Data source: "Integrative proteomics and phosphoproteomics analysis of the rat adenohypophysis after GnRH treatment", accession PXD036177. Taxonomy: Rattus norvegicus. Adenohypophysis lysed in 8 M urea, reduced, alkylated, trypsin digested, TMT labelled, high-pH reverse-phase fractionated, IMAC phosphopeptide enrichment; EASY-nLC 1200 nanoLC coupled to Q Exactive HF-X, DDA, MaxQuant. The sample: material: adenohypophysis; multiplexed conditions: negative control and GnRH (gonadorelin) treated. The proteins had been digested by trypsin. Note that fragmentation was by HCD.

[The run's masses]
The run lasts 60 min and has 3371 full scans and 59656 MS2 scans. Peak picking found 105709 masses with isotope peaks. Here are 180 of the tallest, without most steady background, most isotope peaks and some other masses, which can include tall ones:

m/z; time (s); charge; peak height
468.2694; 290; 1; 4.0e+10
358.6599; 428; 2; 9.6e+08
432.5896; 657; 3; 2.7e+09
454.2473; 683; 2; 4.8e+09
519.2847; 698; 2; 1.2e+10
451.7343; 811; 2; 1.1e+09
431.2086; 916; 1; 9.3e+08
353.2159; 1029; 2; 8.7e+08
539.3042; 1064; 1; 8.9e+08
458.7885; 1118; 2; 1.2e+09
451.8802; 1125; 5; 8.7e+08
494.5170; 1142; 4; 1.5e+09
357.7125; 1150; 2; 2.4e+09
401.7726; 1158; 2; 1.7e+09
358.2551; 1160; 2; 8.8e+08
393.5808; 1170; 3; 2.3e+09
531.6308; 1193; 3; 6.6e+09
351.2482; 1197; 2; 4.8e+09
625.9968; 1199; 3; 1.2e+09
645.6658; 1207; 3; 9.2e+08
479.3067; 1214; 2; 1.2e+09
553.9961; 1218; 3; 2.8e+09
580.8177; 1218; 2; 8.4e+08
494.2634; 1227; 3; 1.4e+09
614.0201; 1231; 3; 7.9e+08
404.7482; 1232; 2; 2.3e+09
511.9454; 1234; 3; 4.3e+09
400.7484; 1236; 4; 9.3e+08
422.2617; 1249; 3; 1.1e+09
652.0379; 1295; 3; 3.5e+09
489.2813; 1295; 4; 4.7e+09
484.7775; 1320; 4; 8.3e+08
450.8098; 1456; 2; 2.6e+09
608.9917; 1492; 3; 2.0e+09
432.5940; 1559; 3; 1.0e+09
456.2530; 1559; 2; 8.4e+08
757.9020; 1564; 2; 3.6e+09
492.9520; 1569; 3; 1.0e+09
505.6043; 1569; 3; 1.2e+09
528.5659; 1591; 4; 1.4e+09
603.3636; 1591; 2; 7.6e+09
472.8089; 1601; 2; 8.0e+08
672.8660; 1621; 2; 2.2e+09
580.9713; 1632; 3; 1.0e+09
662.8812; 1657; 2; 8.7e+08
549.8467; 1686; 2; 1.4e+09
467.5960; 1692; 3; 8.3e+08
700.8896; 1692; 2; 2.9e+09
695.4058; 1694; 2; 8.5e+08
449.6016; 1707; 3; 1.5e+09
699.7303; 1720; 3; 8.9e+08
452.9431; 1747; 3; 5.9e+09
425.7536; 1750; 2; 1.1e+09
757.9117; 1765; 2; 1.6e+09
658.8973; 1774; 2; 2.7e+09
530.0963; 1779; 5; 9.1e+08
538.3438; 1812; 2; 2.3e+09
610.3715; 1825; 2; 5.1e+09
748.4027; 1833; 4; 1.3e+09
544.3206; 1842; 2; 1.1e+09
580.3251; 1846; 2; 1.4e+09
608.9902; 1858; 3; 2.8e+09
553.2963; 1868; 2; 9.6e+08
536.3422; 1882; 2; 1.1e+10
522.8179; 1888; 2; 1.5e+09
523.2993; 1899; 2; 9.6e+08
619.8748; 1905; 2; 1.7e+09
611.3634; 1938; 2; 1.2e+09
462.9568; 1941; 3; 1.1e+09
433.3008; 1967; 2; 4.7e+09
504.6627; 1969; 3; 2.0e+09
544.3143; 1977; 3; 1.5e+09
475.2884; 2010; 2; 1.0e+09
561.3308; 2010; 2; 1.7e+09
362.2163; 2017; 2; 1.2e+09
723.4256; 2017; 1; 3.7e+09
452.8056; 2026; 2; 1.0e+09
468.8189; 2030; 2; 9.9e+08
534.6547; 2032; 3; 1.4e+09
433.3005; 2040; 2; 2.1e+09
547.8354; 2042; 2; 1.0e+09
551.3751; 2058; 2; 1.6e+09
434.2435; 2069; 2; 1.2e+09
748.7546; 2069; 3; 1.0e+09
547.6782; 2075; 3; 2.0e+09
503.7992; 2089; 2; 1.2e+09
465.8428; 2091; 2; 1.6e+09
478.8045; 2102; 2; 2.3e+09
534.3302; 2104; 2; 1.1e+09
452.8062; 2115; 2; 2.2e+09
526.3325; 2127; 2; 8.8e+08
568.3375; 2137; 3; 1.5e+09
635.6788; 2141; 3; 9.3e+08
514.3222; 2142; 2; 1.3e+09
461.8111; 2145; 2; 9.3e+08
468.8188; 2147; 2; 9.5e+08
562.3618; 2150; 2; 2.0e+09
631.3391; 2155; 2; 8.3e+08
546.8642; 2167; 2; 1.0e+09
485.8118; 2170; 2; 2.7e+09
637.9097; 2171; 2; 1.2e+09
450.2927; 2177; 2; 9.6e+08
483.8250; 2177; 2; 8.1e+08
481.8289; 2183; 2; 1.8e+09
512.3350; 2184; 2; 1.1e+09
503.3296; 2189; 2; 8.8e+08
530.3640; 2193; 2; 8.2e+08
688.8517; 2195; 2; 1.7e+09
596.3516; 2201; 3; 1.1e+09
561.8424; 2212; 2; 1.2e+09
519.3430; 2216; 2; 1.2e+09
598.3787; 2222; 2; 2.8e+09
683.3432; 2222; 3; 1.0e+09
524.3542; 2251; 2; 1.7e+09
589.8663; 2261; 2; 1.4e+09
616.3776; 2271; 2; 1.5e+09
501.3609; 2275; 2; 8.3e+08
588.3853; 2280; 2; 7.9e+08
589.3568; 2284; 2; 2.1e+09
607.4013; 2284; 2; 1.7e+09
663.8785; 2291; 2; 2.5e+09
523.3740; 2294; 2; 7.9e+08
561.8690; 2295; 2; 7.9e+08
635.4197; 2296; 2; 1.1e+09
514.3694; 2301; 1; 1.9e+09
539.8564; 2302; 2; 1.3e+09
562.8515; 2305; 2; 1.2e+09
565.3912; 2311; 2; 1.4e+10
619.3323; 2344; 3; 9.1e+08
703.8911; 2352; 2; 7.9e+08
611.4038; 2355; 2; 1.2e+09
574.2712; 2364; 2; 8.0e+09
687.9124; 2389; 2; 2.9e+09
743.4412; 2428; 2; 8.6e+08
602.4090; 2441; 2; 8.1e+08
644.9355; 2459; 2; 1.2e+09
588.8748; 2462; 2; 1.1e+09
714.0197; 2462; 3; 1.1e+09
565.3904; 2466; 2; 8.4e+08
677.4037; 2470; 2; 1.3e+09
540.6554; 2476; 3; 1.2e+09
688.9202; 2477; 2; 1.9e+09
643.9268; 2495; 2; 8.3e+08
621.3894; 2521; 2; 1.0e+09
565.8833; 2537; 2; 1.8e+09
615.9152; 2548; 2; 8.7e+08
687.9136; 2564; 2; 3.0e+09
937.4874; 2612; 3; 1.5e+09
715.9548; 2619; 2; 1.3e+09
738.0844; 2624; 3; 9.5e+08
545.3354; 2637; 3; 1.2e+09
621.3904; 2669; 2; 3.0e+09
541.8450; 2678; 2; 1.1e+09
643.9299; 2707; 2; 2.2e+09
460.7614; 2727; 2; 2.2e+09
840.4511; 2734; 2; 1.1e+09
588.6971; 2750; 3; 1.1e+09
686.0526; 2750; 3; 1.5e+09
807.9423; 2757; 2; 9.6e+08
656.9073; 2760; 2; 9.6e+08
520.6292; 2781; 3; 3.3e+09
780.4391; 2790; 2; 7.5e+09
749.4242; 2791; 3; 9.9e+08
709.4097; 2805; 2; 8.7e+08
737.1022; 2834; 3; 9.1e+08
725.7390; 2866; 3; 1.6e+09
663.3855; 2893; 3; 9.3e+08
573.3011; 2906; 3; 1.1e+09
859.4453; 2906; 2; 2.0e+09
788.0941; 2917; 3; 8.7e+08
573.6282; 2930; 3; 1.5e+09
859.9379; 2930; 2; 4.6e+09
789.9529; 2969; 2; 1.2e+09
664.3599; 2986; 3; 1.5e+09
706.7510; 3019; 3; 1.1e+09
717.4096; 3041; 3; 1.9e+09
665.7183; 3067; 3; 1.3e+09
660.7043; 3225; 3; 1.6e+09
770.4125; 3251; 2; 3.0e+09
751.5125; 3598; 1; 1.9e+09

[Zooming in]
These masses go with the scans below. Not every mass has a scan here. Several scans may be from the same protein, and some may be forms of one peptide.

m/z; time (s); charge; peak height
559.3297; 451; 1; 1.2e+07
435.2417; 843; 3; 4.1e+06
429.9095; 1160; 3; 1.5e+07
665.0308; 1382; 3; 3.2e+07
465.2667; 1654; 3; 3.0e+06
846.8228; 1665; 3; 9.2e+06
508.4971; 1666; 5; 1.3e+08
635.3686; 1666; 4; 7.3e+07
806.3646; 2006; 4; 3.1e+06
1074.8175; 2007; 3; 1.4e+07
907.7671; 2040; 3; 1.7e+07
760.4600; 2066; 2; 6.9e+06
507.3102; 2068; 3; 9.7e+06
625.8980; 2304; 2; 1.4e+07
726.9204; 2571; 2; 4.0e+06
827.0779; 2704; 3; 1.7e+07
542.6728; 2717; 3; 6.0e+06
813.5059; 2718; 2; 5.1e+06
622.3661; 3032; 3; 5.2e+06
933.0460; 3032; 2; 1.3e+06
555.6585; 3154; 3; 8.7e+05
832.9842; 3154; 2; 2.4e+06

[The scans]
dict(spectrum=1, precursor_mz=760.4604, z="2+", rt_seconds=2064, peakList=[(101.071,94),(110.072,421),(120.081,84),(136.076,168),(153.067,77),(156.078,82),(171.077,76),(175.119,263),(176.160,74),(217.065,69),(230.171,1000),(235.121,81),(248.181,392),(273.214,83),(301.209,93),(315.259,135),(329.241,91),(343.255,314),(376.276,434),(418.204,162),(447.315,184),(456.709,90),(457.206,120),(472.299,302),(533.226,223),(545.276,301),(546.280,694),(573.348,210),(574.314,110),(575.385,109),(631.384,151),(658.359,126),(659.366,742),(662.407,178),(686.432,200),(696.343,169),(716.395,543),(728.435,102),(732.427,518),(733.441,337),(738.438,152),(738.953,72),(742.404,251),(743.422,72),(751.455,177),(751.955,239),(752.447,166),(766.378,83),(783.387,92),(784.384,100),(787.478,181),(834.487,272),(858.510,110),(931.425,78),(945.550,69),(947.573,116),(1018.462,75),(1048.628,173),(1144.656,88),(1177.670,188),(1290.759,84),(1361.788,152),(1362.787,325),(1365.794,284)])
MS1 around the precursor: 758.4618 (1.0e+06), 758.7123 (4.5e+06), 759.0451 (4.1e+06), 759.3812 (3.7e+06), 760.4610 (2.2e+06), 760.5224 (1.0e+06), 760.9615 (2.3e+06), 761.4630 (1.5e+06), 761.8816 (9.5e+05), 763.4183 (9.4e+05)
Peaks accounted for:
mz,ion
230.171,tag ion
376.276,y1
733.441,y5
343.255,b1
472.299,b2
834.487,y6
751.955,p-NH3²⁺
573.348,b3
686.432,b4
1177.670,y9
447.315,y2
787.478,b5
662.407,y4
751.455,p-H2O²⁺
1048.628,y8
315.259,a1
947.573,y7
858.510,b6
101.071,imm(Q)
1144.656,b9
945.550,b7
Candidate sequences: {"(+229.16)-LETLTASQAK(+229.16)": 0.99}
Source protein: Acyl-CoA-binding domain-containing protein 5 (Acbd5, A0FKI7)

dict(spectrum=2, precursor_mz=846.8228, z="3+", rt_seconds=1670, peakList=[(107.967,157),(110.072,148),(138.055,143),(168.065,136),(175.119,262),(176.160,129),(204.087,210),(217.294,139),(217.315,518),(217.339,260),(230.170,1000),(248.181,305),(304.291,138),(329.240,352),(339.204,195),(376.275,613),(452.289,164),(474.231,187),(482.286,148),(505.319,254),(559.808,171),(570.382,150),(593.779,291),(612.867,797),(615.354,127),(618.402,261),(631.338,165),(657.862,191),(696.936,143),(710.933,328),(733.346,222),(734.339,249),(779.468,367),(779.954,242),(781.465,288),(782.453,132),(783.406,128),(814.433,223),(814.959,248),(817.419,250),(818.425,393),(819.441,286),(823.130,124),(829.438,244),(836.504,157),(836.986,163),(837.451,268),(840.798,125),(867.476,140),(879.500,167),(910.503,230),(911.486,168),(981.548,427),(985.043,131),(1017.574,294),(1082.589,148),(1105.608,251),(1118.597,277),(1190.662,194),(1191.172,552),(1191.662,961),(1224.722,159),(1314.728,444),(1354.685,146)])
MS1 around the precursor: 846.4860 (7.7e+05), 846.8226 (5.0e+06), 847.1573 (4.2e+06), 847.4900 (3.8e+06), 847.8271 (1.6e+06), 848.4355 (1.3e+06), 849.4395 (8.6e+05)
Peaks accounted for:
mz,ion
230.170,tag ion
612.867,b6²⁺
376.275,y1
1314.728,y9
981.548,y6
779.468,b9²⁺
329.240,b1
710.933,b8²⁺
1017.574,b13²⁺
781.465,y4
1118.597,y7
618.402,y3
505.319,y2
1105.608,y14²⁺
910.503,y5
657.862,y9²⁺
559.808,y7²⁺
879.500,b11²⁺
1224.722,b6
836.504,y10²⁺
570.382,b3
110.072,imm(H)
867.476,b5
985.043,y12²⁺
Candidate sequences: {"(+229.16)-VLQC(+57.02)HK(+229.16)PVHAEYLEK(+229.16)": 0.99}
Source protein: Diphosphoinositol polyphosphate phosphohydrolase 3-alpha (Nudt11, D3ZYH3)

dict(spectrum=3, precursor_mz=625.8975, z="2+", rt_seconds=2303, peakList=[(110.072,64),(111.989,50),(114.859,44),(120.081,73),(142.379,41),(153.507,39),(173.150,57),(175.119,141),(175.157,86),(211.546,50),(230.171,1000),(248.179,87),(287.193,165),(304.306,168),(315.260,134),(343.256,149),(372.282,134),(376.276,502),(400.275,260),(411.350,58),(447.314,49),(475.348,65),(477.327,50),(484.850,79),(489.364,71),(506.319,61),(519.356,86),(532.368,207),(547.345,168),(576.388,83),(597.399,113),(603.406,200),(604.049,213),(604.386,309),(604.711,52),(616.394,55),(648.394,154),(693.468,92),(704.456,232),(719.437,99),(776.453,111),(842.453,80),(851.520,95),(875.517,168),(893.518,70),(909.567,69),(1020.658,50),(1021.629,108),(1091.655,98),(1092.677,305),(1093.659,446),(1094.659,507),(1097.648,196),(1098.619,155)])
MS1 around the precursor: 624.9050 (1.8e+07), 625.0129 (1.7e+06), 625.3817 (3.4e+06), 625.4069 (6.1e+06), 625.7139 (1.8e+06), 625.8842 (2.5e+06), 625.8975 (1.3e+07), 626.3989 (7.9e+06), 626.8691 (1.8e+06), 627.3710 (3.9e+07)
Peaks accounted for:
mz,ion
230.171,tag ion
376.276,y1
400.275,b2
704.456,y5
532.368,y3
603.406,y4
547.345,b3
875.517,b7
287.193,b1
648.394,b4
372.282,a2
776.453,b6
719.437,b5
851.520,y6
519.356,a3
120.081,imm(F)
475.348,y2
Candidate sequences: {"(+229.16)-GLFTAGVK(+229.16)": 0.99}
Source protein: Phosphatidate cytidylyltransferase, mitochondrial (Tamm41, D3ZKT0)

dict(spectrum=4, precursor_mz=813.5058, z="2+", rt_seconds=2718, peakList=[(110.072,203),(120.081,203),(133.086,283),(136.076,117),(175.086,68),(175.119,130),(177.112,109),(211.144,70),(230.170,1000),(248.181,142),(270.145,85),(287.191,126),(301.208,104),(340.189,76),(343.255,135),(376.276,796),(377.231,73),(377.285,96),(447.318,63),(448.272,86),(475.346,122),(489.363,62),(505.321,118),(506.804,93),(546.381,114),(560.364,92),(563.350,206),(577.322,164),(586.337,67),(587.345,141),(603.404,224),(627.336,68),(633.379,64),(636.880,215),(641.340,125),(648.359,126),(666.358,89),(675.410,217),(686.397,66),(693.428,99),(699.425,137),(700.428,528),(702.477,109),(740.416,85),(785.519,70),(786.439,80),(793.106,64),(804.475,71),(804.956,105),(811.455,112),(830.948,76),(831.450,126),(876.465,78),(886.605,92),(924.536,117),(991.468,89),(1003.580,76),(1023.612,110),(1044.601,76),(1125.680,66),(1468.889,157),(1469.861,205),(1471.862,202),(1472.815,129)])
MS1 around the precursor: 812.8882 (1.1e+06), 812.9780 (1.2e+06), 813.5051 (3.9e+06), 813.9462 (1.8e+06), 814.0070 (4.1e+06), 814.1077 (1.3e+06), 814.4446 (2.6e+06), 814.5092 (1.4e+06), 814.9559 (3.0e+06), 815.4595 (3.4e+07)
Peaks accounted for:
mz,ion
230.170,tag ion
376.276,y1
603.404,y4
287.191,b1
641.340,b5
924.536,b8
546.381,y3
811.455,b7
1023.612,b9
702.477,y5
886.605,y7
740.416,b6
489.363,y2
Candidate sequences: {"(+229.16)-GPGAEVALVGGLK(+229.16)": 0.99}
Source protein: Angel homolog 2 (Angel2, F1LT13)

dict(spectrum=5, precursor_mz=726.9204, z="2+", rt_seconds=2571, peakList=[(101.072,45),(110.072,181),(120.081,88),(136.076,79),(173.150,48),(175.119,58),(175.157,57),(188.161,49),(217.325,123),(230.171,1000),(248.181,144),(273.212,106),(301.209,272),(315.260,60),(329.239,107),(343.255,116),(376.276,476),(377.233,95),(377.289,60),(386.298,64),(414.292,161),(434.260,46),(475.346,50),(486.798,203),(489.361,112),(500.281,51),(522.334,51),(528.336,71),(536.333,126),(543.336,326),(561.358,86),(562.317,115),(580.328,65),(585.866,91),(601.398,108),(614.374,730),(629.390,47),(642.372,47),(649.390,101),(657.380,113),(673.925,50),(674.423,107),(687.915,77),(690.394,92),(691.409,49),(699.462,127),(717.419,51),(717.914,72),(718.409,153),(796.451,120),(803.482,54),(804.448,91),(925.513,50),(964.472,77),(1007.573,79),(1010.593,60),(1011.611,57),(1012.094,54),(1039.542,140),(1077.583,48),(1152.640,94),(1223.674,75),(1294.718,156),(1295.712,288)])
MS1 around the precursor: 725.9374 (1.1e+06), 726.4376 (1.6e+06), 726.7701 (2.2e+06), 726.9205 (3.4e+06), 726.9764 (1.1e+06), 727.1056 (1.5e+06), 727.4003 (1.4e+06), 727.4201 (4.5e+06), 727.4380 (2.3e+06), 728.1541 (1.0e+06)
Peaks accounted for:
mz,ion
230.171,tag ion
376.276,y1
301.209,b1
414.292,b2
718.409,p-NH3²⁺
1039.542,y6
796.451,y4
657.380,b4
489.361,y2
273.212,a1
649.390,y3
1152.640,y7
804.448,b5
120.081,imm(F)
964.472,b6
717.914,p-H2O²⁺
528.336,b3
386.298,a2
925.513,y5
Candidate sequences: {"(+229.16)-AINEFC(+57.02)LK(+229.16)": 0.99}
Source protein: Proton-coupled zinc antiporter SLC30A9, mitochondrial (Slc30a9, A0A8I5ZUD8)

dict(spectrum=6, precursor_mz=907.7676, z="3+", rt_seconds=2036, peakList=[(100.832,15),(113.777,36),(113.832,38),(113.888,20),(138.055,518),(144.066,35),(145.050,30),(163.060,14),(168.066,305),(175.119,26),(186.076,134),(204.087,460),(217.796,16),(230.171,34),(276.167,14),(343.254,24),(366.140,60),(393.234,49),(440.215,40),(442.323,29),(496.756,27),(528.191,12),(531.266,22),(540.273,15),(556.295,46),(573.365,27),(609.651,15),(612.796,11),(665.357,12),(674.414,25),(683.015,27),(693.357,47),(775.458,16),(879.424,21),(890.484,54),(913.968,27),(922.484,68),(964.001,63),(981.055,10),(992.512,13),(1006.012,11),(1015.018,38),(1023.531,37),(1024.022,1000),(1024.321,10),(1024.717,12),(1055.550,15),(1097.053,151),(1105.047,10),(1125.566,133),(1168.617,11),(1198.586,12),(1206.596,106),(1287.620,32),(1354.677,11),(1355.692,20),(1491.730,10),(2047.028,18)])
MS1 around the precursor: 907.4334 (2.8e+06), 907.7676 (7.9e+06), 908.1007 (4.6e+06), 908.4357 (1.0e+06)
Peaks accounted for:
mz,ion
1024.022,Y1²⁺
138.055,HexNAc fragment
204.087,HexNAc
168.066,HexNAc-2H2O
1097.053,Y1+Fuc²⁺
186.076,HexNAc-H2O
1125.566,Y2²⁺
1206.596,Y3²⁺
922.484,Y0²⁺
366.140,HexHexNAc
393.234,b1
693.357,b3
556.295,b2
440.215,b5²⁺
144.066,HexNAc fragment
230.171,tag ion
1287.620,Y4²⁺
496.756,b6²⁺
683.015,Y1³⁺
175.119,y1
531.266,b7-H2O²⁺
879.424,b5
1355.692,b9
2047.028,Y1
540.273,b7²⁺
276.167,y2
992.512,b6
1198.586,Y2+Fuc²⁺
528.191,Hex2HexNAc
665.357,a3
612.796,b8-H2O²⁺
Candidate sequences: {"(+229.16)-YYHGELSYLN(+876.32)VTR as its M+1 isotope": 0.90}
Source protein: Cathepsin D (Ctsd, P24268)

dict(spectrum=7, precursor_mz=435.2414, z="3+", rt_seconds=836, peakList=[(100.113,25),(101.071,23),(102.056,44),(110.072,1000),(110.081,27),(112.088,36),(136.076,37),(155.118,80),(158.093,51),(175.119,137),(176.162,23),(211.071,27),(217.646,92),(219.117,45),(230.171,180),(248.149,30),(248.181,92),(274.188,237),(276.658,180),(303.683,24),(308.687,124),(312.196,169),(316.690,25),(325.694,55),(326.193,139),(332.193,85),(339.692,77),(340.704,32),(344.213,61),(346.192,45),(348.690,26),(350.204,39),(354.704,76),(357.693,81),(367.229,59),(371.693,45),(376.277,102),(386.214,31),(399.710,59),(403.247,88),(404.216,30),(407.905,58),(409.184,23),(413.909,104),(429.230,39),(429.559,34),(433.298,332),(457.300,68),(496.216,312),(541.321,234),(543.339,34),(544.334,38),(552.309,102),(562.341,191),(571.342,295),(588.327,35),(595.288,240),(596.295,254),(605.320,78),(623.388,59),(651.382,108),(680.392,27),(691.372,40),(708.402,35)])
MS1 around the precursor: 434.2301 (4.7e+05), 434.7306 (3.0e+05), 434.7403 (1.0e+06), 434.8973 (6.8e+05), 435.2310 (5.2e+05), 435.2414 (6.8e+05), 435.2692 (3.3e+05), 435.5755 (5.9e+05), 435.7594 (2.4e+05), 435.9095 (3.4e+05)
Peaks accounted for:
mz,ion
110.072,imm(H)
433.298,y2
541.321,b3-CH4SO
562.341,y3
230.171,tag ion
413.909,p-CH4SO³⁺
376.277,y1
605.320,b3
371.693,b4²⁺
102.056,imm(E)
350.204,y4²⁺
544.334,y3-H2O
Candidate sequences: {"(+229.16)-M(+15.99)LDHEGK(+229.16)": 0.99}
Source protein: Pre-mRNA-splicing factor ISY1 homolog (Isy1, Q6AYB3)

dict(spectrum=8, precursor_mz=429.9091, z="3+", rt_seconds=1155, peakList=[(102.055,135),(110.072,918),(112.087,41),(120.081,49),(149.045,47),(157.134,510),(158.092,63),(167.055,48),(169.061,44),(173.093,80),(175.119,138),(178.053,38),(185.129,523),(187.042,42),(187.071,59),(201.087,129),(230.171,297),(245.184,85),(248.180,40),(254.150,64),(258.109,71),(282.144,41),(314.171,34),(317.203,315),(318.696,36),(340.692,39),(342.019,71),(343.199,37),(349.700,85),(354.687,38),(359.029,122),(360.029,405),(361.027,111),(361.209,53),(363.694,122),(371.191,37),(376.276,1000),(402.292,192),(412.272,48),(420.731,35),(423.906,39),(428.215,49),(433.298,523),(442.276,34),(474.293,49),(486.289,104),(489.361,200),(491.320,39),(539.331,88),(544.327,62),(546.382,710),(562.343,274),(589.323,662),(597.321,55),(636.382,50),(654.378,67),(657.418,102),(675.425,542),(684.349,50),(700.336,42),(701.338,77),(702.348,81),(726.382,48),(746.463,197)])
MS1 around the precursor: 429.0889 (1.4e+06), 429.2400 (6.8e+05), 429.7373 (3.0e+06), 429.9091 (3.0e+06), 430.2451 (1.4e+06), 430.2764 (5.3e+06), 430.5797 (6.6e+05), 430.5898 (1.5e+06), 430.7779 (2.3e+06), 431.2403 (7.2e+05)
Relative to scan 7, this peptide measures about 16.00 Da lighter. Recurring here: that scan's y1, y2 and y3. Moved by the same mass, divided by the ion's charge: scan 7's b3 to 589.323, b4²⁺ to 363.694.
Peaks accounted for:
mz,ion
376.276,y1
110.072,imm(H)
589.323,b3
433.298,y2
230.171,tag ion
562.343,y3
102.055,imm(E)
363.694,b4²⁺
544.327,y3-H2O
361.209,b1
474.293,b2
428.215,b5²⁺
726.382,b4
423.906,p-H2O³⁺
354.687,b4-H2O²⁺
Candidate sequences: {"(+229.16)-MLDHEGK(+229.16)": 0.99}
Source protein: Pre-mRNA-splicing factor ISY1 homolog (Isy1, Q6AYB3)

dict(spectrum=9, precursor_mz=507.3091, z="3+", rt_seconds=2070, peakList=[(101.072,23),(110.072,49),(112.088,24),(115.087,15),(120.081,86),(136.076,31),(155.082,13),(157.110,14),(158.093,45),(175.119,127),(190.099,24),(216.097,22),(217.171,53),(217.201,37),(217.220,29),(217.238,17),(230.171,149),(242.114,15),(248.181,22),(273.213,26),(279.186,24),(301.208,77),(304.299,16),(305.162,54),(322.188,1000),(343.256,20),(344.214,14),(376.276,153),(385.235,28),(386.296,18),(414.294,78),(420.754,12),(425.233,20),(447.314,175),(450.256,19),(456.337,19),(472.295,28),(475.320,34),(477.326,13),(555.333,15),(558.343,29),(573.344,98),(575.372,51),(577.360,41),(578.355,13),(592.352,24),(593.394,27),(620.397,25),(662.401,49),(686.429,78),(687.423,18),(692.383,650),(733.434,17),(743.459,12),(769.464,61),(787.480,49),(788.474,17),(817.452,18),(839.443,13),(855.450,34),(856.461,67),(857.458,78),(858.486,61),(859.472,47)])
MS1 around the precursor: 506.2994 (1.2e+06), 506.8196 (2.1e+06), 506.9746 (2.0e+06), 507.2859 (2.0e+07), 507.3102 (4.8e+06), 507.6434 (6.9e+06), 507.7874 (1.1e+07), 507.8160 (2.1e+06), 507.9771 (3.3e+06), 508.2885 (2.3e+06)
The same neutral mass as scan 1, at another charge and at about the same time. Shared peaks include that scan's b2, b3, b4, b5, y1, y2, y4 and y5.
Peaks accounted for:
mz,ion
447.314,y2
376.276,y1
230.171,tag ion
573.344,b3
686.429,b4
769.464,b5-H2O
575.372,y3
787.480,b5
662.401,y4
558.343,y3-NH3
472.295,b2
101.072,imm(Q)
343.256,b1
817.452,y6-NH3
733.434,y5
555.333,b3-H2O
Candidate sequences: {"(+229.16)-LETLTASQAK(+229.16)": 0.99}
Source protein: Acyl-CoA-binding domain-containing protein 5 (Acbd5, A0FKI7)

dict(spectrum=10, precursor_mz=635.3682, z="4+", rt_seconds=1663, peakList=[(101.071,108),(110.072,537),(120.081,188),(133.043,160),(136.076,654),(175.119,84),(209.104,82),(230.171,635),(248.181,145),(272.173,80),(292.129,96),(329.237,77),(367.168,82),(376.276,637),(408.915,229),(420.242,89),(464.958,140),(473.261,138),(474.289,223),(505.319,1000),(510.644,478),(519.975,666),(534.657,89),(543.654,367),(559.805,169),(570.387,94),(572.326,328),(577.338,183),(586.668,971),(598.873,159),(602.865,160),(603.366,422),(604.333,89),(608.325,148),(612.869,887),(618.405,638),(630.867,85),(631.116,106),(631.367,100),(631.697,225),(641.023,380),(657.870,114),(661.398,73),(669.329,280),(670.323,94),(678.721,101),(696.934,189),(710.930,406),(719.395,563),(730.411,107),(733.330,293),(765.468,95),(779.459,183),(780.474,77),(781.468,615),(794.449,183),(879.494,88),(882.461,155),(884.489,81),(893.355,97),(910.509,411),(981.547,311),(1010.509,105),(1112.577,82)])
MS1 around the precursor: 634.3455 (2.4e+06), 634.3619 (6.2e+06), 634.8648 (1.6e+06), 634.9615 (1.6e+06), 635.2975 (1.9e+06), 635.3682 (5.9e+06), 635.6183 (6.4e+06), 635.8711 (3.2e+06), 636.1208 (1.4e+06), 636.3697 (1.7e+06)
Same neutral mass as scan 2, at another charge and at about the same time. The peaks in common include that scan's y1, y2, y3, y4, y5, y6, y7²⁺ and y9²⁺.
Peaks accounted for:
mz,ion
505.319,y2
586.668,b11³⁺
612.869,b6²⁺
519.975,b9³⁺
136.076,imm(Y)
618.405,y3
376.276,y1
230.171,tag ion
781.468,y4
110.072,imm(H)
910.509,y5
710.930,b8²⁺
641.023,b12³⁺
543.654,b10³⁺
981.547,y6
408.915,b6³⁺
474.289,b8³⁺
779.459,b9²⁺
559.805,y7²⁺
133.043,imm(C(cam))
657.870,y9²⁺
101.071,imm(Q)
730.411,b4
631.116,p-NH3⁴⁺
678.721,b13³⁺
631.367,p-NH3⁴⁺ isotope
570.387,b3
879.494,b11²⁺
630.867,p-H2O⁴⁺
209.104,int(HA)
329.237,b1
661.398,b7²⁺
Candidate sequences: {"(+229.16)-VLQC(+57.02)HK(+229.16)PVHAEYLEK(+229.16)": 0.99}
Source protein: Diphosphoinositol polyphosphate phosphohydrolase 3-alpha (Nudt11, D3ZYH3)

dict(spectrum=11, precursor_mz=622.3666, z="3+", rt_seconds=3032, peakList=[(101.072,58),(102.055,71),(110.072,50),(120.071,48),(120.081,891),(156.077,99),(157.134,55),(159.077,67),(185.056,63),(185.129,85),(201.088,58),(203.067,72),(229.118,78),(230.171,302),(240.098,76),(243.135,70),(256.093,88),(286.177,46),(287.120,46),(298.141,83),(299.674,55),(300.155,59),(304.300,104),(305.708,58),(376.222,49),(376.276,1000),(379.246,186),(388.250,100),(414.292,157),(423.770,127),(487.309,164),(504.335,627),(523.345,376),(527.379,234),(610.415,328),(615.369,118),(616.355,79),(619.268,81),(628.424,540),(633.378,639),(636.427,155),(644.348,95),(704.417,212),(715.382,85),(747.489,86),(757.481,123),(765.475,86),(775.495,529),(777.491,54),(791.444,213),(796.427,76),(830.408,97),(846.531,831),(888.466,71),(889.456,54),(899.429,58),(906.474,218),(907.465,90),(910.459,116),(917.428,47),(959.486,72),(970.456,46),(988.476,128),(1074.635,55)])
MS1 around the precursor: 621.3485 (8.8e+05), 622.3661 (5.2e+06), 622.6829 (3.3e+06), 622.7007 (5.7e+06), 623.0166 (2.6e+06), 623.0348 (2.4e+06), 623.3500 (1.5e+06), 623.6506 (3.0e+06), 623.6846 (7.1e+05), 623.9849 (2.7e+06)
Peaks accounted for:
mz,ion
376.276,y1
120.081,imm(F)
846.531,b6
633.378,y3
504.335,y2
628.424,b4
775.495,b5
610.415,b4-H2O
230.171,tag ion
527.379,b3
906.474,y6
791.444,y5
704.417,y4
487.309,y2-NH3
414.292,b2
757.481,b5-H2O
615.369,y3-H2O
185.129,int(AL)
229.118,int(LD)
203.067,int(DS)
888.466,y6-H2O
102.055,imm(E)
159.077,int(SA)
185.056,int(DS-H2O)
300.155,int(ALD)
201.088,int(AE)
101.072,imm(Q)
1074.635,b8
157.134,int(AL-CO)
889.456,y6-NH3
Candidate sequences: {"(+229.16)-AILTFALDSAEQK(+229.16)": 0.99}
Source protein: Exosome complex component RRP46 (Exosc5, A0A8I6GHQ8)

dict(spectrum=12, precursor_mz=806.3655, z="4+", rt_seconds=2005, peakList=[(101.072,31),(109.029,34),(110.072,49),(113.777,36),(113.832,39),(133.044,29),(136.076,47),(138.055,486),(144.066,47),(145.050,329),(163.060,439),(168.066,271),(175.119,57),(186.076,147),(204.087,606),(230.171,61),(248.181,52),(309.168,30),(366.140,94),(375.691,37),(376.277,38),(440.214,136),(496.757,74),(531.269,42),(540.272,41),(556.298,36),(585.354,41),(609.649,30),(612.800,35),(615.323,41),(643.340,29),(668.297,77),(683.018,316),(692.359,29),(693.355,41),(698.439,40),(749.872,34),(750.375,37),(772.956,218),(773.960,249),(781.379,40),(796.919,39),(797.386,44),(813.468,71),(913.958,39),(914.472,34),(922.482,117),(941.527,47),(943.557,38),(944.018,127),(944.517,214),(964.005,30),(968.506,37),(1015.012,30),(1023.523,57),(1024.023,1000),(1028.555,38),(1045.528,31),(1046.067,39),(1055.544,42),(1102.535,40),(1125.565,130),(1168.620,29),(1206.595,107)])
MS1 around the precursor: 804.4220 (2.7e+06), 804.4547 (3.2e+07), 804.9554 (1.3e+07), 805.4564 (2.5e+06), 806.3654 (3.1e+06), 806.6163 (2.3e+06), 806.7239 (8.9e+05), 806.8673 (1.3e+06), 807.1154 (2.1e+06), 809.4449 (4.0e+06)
Peaks accounted for:
mz,ion
1024.023,Y1²⁺
204.087,HexNAc
138.055,HexNAc fragment
683.018,Y1³⁺
168.066,HexNAc-2H2O
186.076,HexNAc-H2O
440.214,b5²⁺
1125.565,Y2²⁺
922.482,Y0²⁺
1206.595,Y3²⁺
366.140,HexHexNAc
496.757,b6²⁺
230.171,tag ion
175.119,y1
110.072,imm(H)
136.076,imm(Y)
144.066,HexNAc fragment
531.269,b7-H2O²⁺
693.355,b3
540.272,b7²⁺
615.323,Y0³⁺
375.691,b4²⁺
750.375,b4
556.298,b2
612.800,b8-H2O²⁺
Candidate sequences: {"(+229.16)-YYHGELSYLN(+1378.48)VTR": 0.90}
Source protein: Cathepsin D (Ctsd, P24268)

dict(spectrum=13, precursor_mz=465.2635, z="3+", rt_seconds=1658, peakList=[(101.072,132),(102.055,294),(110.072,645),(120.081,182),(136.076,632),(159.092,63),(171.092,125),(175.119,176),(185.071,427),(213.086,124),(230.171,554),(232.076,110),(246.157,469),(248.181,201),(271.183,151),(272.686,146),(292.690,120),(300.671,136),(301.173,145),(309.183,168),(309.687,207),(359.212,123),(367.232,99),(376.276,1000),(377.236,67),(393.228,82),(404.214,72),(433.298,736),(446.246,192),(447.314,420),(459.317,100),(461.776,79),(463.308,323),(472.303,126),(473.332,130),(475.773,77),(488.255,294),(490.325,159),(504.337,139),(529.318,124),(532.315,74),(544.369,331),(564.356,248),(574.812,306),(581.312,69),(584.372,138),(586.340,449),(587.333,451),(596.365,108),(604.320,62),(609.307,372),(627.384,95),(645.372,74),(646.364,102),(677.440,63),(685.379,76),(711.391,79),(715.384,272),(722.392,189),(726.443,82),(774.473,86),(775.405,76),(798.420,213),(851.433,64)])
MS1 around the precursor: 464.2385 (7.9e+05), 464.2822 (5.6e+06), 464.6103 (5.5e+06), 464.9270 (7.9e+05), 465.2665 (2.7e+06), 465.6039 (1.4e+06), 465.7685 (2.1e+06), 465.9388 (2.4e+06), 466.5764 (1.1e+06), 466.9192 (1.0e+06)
Peaks accounted for:
mz,ion
376.276,y1
433.298,y2
136.076,imm(Y)
230.171,tag ion
586.340,b4
102.055,imm(E)
798.420,b6
529.318,b3
359.212,b1
596.365,y3
711.391,y4
Candidate sequences: {"(+229.16)-ELGGPDYGK(+229.16)": 0.99}
Source protein: Pre-mRNA-splicing factor ISY1 homolog (Isy1, Q6AYB3)

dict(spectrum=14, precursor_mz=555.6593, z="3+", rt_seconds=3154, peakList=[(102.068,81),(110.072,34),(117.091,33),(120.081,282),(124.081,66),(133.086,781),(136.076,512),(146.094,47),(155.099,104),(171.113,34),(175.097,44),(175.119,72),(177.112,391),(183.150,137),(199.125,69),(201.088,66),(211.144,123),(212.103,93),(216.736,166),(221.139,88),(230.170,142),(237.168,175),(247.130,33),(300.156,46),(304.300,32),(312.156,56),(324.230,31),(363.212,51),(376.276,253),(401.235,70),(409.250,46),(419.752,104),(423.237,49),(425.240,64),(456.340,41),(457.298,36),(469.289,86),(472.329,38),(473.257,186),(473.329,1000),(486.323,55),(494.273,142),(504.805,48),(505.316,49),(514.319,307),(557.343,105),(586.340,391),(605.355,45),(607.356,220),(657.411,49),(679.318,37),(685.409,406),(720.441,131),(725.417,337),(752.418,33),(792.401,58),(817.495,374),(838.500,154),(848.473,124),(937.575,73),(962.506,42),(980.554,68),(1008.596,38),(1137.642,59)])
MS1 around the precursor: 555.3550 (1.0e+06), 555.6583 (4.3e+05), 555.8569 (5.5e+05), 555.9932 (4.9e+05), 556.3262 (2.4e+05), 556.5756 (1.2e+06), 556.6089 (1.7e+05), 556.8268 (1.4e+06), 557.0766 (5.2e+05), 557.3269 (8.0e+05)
Peaks accounted for:
mz,ion
136.076,imm(Y)
685.409,b4
586.340,b3
817.495,y7
120.081,imm(F)
607.356,y5
473.257,b2
230.170,tag ion
494.273,y4
720.441,y6
848.473,b5
175.119,y1
980.554,y8
657.411,a4
423.237,y3
409.250,y7²⁺
324.230,int(PLL)
Candidate sequences: {"(+229.16)-DQLVYPLLAFTR": 0.99}
Source protein: F-box only protein 7 (Fbxo7, Q68FS3)

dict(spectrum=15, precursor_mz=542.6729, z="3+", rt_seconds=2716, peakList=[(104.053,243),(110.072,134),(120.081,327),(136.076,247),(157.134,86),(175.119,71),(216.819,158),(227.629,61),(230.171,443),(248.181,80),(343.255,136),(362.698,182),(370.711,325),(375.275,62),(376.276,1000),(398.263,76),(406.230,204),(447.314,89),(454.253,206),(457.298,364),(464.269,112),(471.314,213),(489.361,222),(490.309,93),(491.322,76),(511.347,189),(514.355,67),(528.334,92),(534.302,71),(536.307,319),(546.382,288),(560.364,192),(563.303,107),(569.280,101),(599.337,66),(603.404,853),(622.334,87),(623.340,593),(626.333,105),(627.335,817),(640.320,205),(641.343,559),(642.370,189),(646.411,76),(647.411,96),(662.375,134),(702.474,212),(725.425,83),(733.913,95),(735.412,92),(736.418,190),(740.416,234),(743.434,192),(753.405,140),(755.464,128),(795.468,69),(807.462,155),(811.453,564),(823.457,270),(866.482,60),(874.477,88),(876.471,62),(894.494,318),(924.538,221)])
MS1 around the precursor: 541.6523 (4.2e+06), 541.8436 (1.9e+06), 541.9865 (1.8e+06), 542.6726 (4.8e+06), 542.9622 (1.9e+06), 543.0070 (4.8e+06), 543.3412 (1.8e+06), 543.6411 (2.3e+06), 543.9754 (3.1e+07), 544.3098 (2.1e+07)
Same neutral mass as scan 4, at another charge and at about the same time. Recurring here: that scan's b6, b7, b8, y1, y2, y3, y4 and y5.
Peaks accounted for:
mz,ion
376.276,y1
603.404,y4
623.340,b5-H2O
811.453,b7
641.343,b5
230.171,tag ion
546.382,y3
740.416,b6
489.361,y2
924.538,b8
702.474,y5
Candidate sequences: {"(+229.16)-GPGAEVALVGGLK(+229.16)": 0.99}
Source protein: Angel homolog 2 (Angel2, F1LT13)

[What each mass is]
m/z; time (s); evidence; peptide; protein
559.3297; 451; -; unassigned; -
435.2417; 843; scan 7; (+229.16)-M(+15.99)LDHEGK(+229.16); Isy1
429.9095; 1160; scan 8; (+229.16)-MLDHEGK(+229.16); Isy1
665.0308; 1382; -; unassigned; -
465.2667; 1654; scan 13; (+229.16)-ELGGPDYGK(+229.16); Isy1
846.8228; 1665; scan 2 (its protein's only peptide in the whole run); (+229.16)-VLQC(+57.02)HK(+229.16)PVHAEYLEK(+229.16); Nudt11 (rests on one peptide)
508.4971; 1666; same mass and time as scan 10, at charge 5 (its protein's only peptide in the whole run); (+229.16)-VLQC(+57.02)HK(+229.16)PVHAEYLEK(+229.16); Nudt11 (rests on one peptide)
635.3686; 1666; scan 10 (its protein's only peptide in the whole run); (+229.16)-VLQC(+57.02)HK(+229.16)PVHAEYLEK(+229.16); Nudt11 (rests on one peptide)
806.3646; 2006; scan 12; (+229.16)-YYHGELSYLN(+1378.48)VTR; Ctsd
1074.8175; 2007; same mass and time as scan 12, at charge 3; (+229.16)-YYHGELSYLN(+1378.48)VTR; Ctsd
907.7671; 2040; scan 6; (+229.16)-YYHGELSYLN(+876.32)VTR as its M+1 isotope; Ctsd
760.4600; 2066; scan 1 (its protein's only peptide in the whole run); (+229.16)-LETLTASQAK(+229.16); Acbd5 (rests on one peptide)
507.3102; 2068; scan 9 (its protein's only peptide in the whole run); (+229.16)-LETLTASQAK(+229.16); Acbd5 (rests on one peptide)
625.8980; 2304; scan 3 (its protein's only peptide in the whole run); (+229.16)-GLFTAGVK(+229.16); Tamm41 (rests on one peptide)
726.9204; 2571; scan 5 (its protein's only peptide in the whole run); (+229.16)-AINEFC(+57.02)LK(+229.16); Slc30a9 (rests on one peptide)
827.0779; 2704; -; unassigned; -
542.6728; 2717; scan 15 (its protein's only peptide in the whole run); (+229.16)-GPGAEVALVGGLK(+229.16); Angel2 (rests on one peptide)
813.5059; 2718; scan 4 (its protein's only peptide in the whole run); (+229.16)-GPGAEVALVGGLK(+229.16); Angel2 (rests on one peptide)
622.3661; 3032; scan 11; (+229.16)-AILTFALDSAEQK(+229.16); Exosc5
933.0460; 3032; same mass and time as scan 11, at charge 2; (+229.16)-AILTFALDSAEQK(+229.16); Exosc5
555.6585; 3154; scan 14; (+229.16)-DQLVYPLLAFTR; Fbxo7
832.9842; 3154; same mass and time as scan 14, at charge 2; (+229.16)-DQLVYPLLAFTR; Fbxo7

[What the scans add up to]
- Scans 7, 8 and 13: 2 peptides of Pre-mRNA-splicing factor ISY1 homolog (Isy1, Q6AYB3). These scans cover residues 93-101 and 106-112 of its 284 residues.